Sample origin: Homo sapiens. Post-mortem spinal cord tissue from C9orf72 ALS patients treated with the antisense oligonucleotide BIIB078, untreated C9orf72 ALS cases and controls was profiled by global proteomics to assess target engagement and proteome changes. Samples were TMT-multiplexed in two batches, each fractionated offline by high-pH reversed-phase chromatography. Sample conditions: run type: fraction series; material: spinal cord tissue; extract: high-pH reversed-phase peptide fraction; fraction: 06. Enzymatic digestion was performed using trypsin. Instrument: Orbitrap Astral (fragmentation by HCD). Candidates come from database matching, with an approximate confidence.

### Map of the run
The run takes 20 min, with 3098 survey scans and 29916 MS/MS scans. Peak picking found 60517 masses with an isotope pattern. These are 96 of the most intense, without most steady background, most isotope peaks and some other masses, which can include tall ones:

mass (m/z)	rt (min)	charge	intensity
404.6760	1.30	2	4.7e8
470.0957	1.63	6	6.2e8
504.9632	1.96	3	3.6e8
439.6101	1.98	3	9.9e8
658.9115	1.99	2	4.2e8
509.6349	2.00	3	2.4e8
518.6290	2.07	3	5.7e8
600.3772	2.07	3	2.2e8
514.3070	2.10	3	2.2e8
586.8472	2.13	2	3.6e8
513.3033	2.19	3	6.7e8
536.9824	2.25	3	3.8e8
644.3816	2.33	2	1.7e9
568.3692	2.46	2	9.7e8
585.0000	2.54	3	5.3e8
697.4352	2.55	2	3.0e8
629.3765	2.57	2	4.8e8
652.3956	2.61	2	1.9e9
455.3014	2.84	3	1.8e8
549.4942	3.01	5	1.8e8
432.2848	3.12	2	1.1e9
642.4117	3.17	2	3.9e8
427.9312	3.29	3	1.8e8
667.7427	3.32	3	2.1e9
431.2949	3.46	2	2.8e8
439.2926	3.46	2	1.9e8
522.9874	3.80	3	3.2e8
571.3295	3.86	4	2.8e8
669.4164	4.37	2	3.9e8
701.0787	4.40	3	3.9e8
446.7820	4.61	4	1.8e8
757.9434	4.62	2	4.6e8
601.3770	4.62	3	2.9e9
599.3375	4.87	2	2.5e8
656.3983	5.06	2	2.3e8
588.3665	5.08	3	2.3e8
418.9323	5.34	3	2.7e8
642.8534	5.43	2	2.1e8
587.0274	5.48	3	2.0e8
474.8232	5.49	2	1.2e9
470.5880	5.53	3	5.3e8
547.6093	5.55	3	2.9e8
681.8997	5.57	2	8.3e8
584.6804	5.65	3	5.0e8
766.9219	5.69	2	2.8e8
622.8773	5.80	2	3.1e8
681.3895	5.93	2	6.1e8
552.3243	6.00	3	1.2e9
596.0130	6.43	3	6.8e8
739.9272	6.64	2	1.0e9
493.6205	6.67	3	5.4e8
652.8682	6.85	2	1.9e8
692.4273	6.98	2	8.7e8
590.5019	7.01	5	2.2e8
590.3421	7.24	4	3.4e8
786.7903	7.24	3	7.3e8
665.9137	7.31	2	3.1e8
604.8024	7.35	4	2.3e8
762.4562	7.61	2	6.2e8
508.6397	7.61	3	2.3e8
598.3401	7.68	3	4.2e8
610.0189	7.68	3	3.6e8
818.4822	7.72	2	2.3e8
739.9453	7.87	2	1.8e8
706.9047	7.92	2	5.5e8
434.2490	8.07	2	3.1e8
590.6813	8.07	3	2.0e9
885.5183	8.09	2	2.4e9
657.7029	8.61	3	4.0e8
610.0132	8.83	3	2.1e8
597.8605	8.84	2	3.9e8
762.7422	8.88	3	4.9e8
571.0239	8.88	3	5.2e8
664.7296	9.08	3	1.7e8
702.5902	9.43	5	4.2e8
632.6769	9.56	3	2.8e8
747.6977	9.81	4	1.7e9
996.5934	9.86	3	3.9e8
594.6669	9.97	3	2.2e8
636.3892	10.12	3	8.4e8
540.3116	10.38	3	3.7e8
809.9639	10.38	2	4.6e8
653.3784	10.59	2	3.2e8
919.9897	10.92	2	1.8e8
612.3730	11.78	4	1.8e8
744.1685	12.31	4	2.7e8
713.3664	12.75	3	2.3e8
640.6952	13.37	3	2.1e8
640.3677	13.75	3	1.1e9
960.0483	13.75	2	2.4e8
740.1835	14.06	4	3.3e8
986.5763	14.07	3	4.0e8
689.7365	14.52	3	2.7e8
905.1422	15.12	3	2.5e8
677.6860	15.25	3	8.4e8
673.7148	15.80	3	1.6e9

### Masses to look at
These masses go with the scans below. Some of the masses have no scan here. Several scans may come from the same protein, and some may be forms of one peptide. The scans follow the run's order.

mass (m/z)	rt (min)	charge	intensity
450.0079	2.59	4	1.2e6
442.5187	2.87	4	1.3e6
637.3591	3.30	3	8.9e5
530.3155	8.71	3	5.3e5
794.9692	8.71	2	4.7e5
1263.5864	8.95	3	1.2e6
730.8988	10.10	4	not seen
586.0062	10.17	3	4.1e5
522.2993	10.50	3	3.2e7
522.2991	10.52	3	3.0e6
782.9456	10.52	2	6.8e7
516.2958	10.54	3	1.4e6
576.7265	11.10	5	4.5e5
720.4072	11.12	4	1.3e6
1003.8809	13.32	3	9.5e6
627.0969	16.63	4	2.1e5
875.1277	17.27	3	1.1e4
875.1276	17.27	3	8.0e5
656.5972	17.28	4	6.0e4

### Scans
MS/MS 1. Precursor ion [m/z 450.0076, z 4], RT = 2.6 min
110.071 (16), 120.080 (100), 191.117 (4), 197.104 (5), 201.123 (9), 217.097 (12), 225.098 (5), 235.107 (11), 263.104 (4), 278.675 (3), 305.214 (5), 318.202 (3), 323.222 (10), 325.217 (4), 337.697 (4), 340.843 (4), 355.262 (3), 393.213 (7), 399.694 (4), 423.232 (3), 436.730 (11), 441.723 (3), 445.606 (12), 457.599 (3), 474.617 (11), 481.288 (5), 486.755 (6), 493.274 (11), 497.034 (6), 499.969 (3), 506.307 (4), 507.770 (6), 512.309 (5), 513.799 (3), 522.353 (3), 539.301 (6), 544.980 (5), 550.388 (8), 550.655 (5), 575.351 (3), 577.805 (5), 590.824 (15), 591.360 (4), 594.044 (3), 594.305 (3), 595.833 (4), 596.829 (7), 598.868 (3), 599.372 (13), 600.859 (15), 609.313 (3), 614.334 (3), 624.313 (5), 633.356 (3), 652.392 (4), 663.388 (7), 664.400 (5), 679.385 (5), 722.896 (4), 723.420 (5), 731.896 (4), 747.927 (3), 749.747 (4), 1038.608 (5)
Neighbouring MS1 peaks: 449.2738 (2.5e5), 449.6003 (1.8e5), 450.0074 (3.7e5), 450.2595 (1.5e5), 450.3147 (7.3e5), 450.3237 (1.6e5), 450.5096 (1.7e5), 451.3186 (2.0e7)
Suggested sequence: no confident match

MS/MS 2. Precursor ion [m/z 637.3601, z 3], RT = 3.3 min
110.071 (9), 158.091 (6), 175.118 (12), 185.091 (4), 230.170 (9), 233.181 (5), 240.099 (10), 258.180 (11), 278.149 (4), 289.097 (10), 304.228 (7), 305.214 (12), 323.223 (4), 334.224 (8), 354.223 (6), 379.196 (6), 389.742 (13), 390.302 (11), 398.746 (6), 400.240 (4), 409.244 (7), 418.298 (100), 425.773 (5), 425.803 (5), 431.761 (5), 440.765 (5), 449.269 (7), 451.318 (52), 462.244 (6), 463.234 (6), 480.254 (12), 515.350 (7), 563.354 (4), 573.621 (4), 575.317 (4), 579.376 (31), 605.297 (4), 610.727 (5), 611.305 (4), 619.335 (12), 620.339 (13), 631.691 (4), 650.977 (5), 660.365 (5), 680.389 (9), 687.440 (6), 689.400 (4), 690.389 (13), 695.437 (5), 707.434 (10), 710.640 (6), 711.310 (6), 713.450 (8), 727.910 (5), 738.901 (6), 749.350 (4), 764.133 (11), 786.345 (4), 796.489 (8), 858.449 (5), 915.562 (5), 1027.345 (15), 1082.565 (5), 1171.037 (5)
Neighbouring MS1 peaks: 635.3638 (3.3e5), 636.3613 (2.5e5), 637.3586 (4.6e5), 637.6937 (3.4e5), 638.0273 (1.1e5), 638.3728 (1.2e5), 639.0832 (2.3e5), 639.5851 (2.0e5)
Suggested sequence: [+304.2071]-LPPTTTC[+57.0215]QQQK[+304.2071] (prob. 0.99)
From: Complement factor B (CFB, P00751)
Annotation: {"289.10": "internal-C[+57.0215]Q", "305.21": "whole tag", "354.22": "y3++", "390.30": "a1", "418.30": "b1", "451.32": "y1", "515.35": "b2", "579.38": "y2", "695.44": "b4-H2O", "707.43": "y3", "713.45": "b4", "796.49": "b5-H2O"}

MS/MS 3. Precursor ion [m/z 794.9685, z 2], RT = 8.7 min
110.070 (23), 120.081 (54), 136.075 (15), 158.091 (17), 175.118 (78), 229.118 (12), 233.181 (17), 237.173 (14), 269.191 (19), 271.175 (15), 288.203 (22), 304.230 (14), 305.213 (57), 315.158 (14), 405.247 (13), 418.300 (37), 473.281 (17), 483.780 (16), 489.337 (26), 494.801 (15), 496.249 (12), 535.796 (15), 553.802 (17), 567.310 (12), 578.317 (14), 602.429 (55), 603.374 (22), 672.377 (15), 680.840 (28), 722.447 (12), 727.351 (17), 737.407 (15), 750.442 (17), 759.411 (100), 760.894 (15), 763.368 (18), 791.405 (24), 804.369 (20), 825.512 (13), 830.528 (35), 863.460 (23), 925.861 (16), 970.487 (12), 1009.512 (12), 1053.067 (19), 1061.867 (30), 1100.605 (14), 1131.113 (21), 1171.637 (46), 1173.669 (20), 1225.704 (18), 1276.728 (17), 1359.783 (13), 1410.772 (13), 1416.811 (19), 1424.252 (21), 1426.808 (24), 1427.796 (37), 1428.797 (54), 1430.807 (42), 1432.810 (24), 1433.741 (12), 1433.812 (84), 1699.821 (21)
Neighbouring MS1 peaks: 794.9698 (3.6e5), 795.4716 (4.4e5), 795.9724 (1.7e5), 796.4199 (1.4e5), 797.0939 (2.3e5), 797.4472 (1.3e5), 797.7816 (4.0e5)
Suggested sequence: [+304.2071]-LAILDSQAGQIR (prob. 0.99)
From: Pleckstrin homology-like domain family B member 1 (PHLDB1, Q86UU1)
Annotation: {"158.09": "y1-NH3", "175.12": "y1", "271.18": "y2-NH3", "288.20": "y2", "305.21": "whole tag", "418.30": "b1", "473.28": "y4", "489.34": "b2", "602.43": "b3", "672.38": "y6", "759.41": "y7", "830.53": "b5", "970.49": "y9-NH3", "1100.61": "y10", "1171.64": "y11", "1173.67": "b9"}

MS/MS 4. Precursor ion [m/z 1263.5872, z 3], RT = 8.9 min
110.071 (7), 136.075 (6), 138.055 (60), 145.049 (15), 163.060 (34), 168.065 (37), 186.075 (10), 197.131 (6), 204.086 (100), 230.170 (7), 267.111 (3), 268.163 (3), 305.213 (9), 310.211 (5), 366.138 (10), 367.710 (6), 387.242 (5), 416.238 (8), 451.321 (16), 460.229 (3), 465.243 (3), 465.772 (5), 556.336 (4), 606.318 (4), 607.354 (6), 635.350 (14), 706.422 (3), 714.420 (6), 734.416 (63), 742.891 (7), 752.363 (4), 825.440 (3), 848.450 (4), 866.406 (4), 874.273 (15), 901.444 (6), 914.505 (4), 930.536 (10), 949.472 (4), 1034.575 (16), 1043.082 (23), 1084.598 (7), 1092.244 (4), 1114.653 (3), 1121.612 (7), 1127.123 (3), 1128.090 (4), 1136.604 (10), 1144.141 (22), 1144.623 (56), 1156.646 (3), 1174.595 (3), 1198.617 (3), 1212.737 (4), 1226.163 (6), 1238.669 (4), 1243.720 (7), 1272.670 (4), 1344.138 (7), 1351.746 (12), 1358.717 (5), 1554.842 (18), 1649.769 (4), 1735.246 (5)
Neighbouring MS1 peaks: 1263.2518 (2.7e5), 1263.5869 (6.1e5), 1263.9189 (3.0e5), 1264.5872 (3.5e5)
Suggested sequence: [+304.2071]-C[+57.0215]GLVPVLAENYN[+1702.5813]K[+304.2071] selected as M+1 (prob. 0.90)
From: Serotransferrin (TF, P02787)
Annotation: {"136.08": "imm Y", "138.06": "oxonium HexNAc fragment", "168.07": "oxonium HexNAc-2H2O", "186.08": "oxonium HexNAc-H2O", "204.09": "oxonium HexNAc", "305.21": "whole tag", "310.21": "internal-LVP", "366.14": "oxonium HexHexNAc", "451.32": "y1", "465.24": "b1", "607.35": "a3", "635.35": "b3", "706.42": "a4", "734.42": "b4", "825.44": "y4-NH3", "930.54": "b6", "1043.08": "Y0++", "1114.65": "b8", "1144.62": "Y1++", "1351.75": "y9"}

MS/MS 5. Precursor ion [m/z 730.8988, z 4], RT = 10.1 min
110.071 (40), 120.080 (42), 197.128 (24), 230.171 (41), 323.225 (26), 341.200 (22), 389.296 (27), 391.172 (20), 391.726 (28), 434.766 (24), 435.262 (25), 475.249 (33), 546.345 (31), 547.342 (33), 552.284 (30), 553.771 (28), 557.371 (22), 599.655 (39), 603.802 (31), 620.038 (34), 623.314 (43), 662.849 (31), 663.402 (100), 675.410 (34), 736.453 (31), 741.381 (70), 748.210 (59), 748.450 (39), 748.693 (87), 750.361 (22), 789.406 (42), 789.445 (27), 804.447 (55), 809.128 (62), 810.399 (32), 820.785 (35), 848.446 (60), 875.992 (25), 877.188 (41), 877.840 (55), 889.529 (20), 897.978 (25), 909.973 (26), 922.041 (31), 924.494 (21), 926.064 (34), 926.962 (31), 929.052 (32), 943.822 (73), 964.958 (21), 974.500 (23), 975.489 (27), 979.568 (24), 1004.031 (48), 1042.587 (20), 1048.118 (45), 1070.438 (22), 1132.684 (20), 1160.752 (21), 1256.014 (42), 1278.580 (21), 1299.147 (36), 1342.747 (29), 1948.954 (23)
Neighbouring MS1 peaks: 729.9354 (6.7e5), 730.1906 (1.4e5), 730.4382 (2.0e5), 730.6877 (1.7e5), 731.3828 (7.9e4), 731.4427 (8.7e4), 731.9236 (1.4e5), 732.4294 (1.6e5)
Suggested sequence: no reliable match

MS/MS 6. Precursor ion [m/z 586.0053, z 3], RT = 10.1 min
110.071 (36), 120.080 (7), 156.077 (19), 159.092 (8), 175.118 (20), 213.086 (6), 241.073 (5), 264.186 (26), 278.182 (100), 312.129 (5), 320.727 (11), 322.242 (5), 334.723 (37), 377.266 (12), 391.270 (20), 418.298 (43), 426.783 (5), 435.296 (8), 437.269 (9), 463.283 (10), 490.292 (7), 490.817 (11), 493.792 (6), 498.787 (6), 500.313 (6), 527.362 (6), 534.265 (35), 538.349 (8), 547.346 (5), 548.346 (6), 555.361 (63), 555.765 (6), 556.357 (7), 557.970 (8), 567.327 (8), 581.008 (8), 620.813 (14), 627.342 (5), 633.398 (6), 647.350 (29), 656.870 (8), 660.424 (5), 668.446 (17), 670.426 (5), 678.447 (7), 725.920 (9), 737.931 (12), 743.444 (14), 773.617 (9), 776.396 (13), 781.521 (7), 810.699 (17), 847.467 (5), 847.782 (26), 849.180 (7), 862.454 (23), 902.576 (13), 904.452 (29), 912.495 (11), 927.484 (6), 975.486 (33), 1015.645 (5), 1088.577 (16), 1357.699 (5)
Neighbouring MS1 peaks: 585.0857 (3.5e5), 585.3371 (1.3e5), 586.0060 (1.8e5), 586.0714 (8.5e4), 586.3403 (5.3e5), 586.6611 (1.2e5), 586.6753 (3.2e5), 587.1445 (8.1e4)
Suggested sequence: [+304.2071]-LHLIAQELPFDR (prob. 0.99)
From: Exocyst complex component 5 (EXOC5, O00471)
Annotation: {"110.07": "imm H", "120.08": "imm F", "175.12": "y1", "278.18": "b2++", "334.72": "b3++", "391.27": "b4++", "418.30": "b1", "426.78": "b5++", "490.82": "b6++", "527.36": "a2", "534.27": "y4", "555.36": "b2", "647.35": "y5", "668.45": "b3", "776.40": "y6", "781.52": "b4", "904.45": "y7", "975.49": "y8", "1088.58": "y9"}

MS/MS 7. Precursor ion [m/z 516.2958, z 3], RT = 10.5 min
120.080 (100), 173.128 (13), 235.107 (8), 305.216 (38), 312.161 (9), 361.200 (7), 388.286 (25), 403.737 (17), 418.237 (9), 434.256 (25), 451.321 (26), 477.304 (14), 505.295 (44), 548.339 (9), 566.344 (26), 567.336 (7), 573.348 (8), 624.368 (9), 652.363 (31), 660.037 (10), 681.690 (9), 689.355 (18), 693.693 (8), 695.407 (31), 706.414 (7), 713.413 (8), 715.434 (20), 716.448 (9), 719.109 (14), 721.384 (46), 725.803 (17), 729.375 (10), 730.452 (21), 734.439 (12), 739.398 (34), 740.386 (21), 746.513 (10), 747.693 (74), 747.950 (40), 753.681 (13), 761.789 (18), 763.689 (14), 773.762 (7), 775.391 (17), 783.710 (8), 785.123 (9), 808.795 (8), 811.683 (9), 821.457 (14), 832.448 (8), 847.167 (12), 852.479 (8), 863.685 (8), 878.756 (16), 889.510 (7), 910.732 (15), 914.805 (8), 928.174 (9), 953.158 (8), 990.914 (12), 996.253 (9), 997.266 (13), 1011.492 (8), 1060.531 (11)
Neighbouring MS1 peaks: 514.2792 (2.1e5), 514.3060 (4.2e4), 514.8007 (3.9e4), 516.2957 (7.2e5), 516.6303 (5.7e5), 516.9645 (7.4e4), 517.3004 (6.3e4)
Suggested sequence: [+304.2071]-EAFSLFD[-18.0106]K[+304.2071] (prob. 0.55); alternatively [+304.2071]-EAFS[-18.0106]LFDK[+304.2071] (prob. 0.10); alternatively something else (prob. 0.35)
The fragments leave the site open.
From: Calmodulin-1 (CALM1, P0DP23) (or a close relative), if the peptide is right
Annotation, taking the likeliest candidate: {"120.08": "imm F", "305.22": "whole tag", "434.26": "b1", "451.32": "y1", "477.30": "a2", "505.30": "b2", "548.34": "y2", "624.37": "a3", "652.36": "b3", "695.41": "y3", "721.38": "b4-H2O", "739.40": "b4", "852.48": "b5"}

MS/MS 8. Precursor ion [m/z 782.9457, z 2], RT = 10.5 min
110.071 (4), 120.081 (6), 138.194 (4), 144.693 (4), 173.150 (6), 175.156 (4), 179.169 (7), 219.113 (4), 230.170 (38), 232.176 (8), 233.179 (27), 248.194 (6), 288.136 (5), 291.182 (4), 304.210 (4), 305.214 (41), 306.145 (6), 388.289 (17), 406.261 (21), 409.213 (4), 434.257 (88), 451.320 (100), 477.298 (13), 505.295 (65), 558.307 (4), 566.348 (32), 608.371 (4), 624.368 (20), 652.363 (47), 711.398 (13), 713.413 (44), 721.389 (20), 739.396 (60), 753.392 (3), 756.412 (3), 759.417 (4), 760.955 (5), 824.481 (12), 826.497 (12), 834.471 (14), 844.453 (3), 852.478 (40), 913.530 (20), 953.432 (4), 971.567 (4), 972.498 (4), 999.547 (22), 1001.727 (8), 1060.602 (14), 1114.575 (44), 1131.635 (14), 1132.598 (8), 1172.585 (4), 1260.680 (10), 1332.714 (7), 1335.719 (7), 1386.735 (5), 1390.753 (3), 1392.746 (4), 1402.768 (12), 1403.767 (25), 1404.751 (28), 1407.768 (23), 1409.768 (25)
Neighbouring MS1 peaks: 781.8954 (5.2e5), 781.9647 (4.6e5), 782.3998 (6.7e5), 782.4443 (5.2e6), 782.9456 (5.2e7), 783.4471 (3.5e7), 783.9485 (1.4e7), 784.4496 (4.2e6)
Suggested sequence: [+304.2071]-EAFSLFDK[+304.2071] (prob. 0.99)
From: Calmodulin-1 (CALM1, P0DP23) (or a close relative)
Annotation: {"120.08": "imm F", "219.11": "internal-AF", "288.14": "internal-AFS-H2O", "305.21": "whole tag", "306.15": "internal-AFS", "406.26": "a1", "434.26": "b1", "451.32": "y1", "477.30": "a2", "505.30": "b2", "566.35": "y2", "624.37": "a3", "652.36": "b3", "711.40": "a4", "713.41": "y3", "721.39": "b4-H2O", "739.40": "b4", "824.48": "a5", "826.50": "y4", "834.47": "b5-H2O", "852.48": "b5", "913.53": "y5", "999.55": "b6", "1060.60": "y6", "1114.58": "b7", "1131.64": "y7"}

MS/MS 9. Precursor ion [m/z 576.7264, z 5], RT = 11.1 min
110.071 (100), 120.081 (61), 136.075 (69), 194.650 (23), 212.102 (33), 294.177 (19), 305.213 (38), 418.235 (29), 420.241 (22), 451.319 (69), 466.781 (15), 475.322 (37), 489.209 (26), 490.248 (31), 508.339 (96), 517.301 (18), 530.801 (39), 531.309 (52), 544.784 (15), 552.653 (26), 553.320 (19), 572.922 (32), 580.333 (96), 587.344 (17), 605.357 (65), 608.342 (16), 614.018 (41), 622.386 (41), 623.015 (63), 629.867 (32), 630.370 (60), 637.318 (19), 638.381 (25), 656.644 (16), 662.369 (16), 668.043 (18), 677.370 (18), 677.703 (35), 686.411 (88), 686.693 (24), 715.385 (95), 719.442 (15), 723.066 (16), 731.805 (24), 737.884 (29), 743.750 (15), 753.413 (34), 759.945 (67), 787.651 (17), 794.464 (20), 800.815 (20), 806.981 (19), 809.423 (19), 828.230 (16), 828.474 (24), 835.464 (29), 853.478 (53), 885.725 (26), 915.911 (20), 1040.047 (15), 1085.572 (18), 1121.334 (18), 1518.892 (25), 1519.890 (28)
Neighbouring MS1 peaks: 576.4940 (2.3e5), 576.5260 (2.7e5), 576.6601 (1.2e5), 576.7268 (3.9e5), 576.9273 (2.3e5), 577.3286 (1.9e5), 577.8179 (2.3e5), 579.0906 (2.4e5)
Suggested sequence: [+304.2071]-RDLEIEVVLFHPNYNINGK[+304.2071] selected as M+1 (prob. 0.98)
From: Complement factor B (CFB, P00751)
Annotation: {"110.07": "imm H", "120.08": "imm F", "136.08": "imm Y", "212.10": "internal-PN", "305.21": "whole tag", "451.32": "y1", "489.21": "internal-PNYN", "508.34": "y2", "530.80": "b6++", "552.65": "b11+++", "572.92": "parent-H2O^5", "580.33": "b7++", "605.36": "y3-NH3", "622.39": "y3", "623.02": "b13+++", "629.87": "b8++", "630.37": "b8++ 13C", "677.37": "b14+++", "677.70": "b14+++ 13C", "686.41": "b9++", "715.39": "b15+++", "759.95": "b10++", "828.47": "b11++", "1518.89": "b10", "1519.89": "b10 13C"}

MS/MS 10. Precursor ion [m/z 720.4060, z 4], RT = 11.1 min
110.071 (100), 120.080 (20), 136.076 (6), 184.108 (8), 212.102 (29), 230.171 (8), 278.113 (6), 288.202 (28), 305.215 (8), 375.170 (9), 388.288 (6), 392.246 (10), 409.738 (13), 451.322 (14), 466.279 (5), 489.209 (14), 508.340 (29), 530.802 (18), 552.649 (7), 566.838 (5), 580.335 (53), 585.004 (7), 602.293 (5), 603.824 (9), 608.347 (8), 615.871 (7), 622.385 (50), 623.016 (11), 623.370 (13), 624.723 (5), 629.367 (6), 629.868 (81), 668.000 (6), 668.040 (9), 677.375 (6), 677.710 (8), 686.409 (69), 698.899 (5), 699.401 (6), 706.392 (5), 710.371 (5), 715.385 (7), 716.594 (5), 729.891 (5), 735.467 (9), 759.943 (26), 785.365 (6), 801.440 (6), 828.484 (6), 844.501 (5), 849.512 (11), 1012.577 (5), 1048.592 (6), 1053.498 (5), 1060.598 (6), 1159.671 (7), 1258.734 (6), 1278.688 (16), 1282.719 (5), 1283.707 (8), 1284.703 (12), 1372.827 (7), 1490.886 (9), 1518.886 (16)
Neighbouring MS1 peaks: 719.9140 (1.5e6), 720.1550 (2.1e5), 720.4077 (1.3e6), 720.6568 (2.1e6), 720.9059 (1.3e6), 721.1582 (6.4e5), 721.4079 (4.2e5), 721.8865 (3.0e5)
Suggested sequence: [+304.2071]-RDLEIEVVLFHPNYNINGK[+304.2071] (prob. 0.99)
From: Complement factor B (CFB, P00751)
Annotation: {"110.07": "imm H", "120.08": "imm F", "136.08": "imm Y", "184.11": "internal-PN-CO", "212.10": "internal-PN", "278.11": "internal-NY", "305.22": "whole tag", "409.74": "b4++", "451.32": "y1", "466.28": "b5++", "489.21": "internal-PNYN", "508.34": "y2", "530.80": "b6++", "552.65": "b11+++", "580.34": "b7++", "585.00": "b12+++", "602.29": "internal-PNYNI", "603.82": "y8-NH3++", "622.39": "y3", "623.02": "b13+++", "629.87": "b8++", "677.38": "b14+++", "677.71": "b14+++ 13C", "686.41": "b9++", "715.39": "b15+++", "735.47": "y4", "759.94": "b10++", "801.44": "b4-NH3", "828.48": "b11++", "849.51": "y5", "1012.58": "y6", "1060.60": "b6", "1159.67": "b7", "1258.73": "b8", "1490.89": "a10", "1518.89": "b10"}

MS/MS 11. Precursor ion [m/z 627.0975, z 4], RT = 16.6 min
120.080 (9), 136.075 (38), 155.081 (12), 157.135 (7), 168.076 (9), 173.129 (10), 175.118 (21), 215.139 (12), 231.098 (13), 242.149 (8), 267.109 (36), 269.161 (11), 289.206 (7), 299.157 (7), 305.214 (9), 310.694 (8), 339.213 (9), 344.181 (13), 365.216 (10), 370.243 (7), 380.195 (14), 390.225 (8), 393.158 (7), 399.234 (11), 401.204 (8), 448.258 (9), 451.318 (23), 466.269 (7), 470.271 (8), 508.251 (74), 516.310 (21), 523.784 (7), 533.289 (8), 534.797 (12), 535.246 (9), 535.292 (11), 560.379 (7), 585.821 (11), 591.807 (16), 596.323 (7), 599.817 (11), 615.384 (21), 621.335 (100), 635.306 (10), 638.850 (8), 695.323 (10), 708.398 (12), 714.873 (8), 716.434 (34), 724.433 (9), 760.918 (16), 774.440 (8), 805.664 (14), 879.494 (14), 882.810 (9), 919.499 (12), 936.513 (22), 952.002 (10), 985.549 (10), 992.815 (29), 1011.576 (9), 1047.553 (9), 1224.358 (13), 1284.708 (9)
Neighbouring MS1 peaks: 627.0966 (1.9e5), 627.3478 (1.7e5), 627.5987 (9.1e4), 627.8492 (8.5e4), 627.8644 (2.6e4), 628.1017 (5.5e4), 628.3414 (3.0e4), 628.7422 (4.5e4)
Suggested sequence: [+42.0106]-SHIQIPPGLTELLQGYTVEVLR (prob. 0.99)
From: cAMP-dependent protein kinase type II-alpha regulatory subunit (PRKAR2A, P13861)
Annotation: {"136.08": "imm Y", "155.08": "internal-PG", "175.12": "y1", "215.14": "internal-LT", "231.10": "internal-TE", "242.15": "internal-IQ", "267.11": "b2", "344.18": "internal-LTE", "365.22": "internal-IPPG", "370.24": "y3-NH3", "380.20": "b3", "401.20": "internal-GLTE", "466.27": "internal-PPGLT", "508.25": "b4", "516.31": "y4", "523.78": "y9-H2O++", "534.80": "b10-H2O++", "535.29": "b10-NH3++", "599.82": "b11-NH3++", "615.38": "y5", "621.34": "b5", "716.43": "y6", "760.92": "y13++", "879.49": "y7", "919.50": "y8-NH3", "936.51": "y8", "985.55": "b9", "1047.55": "y9-NH3"}

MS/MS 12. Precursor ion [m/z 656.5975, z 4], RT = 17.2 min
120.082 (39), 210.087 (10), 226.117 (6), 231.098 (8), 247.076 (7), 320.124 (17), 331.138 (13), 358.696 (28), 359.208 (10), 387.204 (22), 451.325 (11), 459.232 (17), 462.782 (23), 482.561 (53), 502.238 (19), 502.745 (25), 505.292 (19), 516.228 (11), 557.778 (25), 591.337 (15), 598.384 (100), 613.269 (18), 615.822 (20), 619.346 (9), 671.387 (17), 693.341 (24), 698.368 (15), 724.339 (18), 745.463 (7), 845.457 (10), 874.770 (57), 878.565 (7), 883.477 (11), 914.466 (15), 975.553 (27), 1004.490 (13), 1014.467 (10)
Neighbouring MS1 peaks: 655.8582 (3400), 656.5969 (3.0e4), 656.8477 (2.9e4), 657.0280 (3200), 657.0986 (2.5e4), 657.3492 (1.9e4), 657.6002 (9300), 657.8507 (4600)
Suggested sequence: [+304.2071]-AENPQC[+57.0215]LLGDFVTEFFK[+304.2071] (prob. 0.90)
From: Rab3 GTPase-activating protein catalytic subunit (RAB3GAP1, Q15042)
Annotation: {"120.08": "imm F", "320.12": "internal-GDF", "451.33": "y1", "505.29": "b2", "591.34": "a3", "598.38": "y2", "619.35": "b3", "745.46": "y3", "975.55": "y5", "1004.49": "b6"}

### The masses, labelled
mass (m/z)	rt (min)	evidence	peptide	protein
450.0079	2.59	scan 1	unlabelled	-
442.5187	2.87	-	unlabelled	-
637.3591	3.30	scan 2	[+304.2071]-LPPTTTC[+57.0215]QQQK[+304.2071]	CFB
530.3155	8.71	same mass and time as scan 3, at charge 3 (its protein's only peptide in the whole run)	[+304.2071]-LAILDSQAGQIR	PHLDB1 (rests on one peptide)
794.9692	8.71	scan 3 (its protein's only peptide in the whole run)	[+304.2071]-LAILDSQAGQIR	PHLDB1 (rests on one peptide)
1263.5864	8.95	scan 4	[+304.2071]-C[+57.0215]GLVPVLAENYN[+1702.5813]K[+304.2071] selected as M+1	TF
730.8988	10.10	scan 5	unlabelled	-
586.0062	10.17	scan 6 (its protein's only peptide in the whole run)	[+304.2071]-LHLIAQELPFDR	EXOC5 (rests on one peptide)
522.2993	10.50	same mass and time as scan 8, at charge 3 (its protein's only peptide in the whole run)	[+304.2071]-EAFSLFDK[+304.2071]	CALM1 (or a close relative) (rests on one peptide)
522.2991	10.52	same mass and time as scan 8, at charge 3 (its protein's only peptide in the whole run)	[+304.2071]-EAFSLFDK[+304.2071]	CALM1 (or a close relative) (rests on one peptide)
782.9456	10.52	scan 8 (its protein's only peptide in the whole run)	[+304.2071]-EAFSLFDK[+304.2071]	CALM1 (or a close relative) (rests on one peptide)
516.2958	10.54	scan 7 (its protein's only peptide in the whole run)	[+304.2071]-EAFSLFD[-18.0106]K[+304.2071] (uncertain)	CALM1 (or a close relative), if the peptide is right (rests on one peptide)
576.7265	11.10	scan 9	[+304.2071]-RDLEIEVVLFHPNYNINGK[+304.2071] selected as M+1	CFB
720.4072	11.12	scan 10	[+304.2071]-RDLEIEVVLFHPNYNINGK[+304.2071]	CFB
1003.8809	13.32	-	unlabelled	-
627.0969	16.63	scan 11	[+42.0106]-SHIQIPPGLTELLQGYTVEVLR	PRKAR2A
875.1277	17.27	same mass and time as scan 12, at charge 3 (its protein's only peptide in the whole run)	[+304.2071]-AENPQC[+57.0215]LLGDFVTEFFK[+304.2071]	RAB3GAP1 (rests on one peptide)
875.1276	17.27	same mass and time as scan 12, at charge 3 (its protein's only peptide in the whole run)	[+304.2071]-AENPQC[+57.0215]LLGDFVTEFFK[+304.2071]	RAB3GAP1 (rests on one peptide)
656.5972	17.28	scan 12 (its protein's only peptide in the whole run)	[+304.2071]-AENPQC[+57.0215]LLGDFVTEFFK[+304.2071]	RAB3GAP1 (rests on one peptide)

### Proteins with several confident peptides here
- Scans 2, 9 and 10: 2 peptides of Complement factor B (CFB, P00751). These scans cover residues 546-564 and 609-619 of its 764 residues.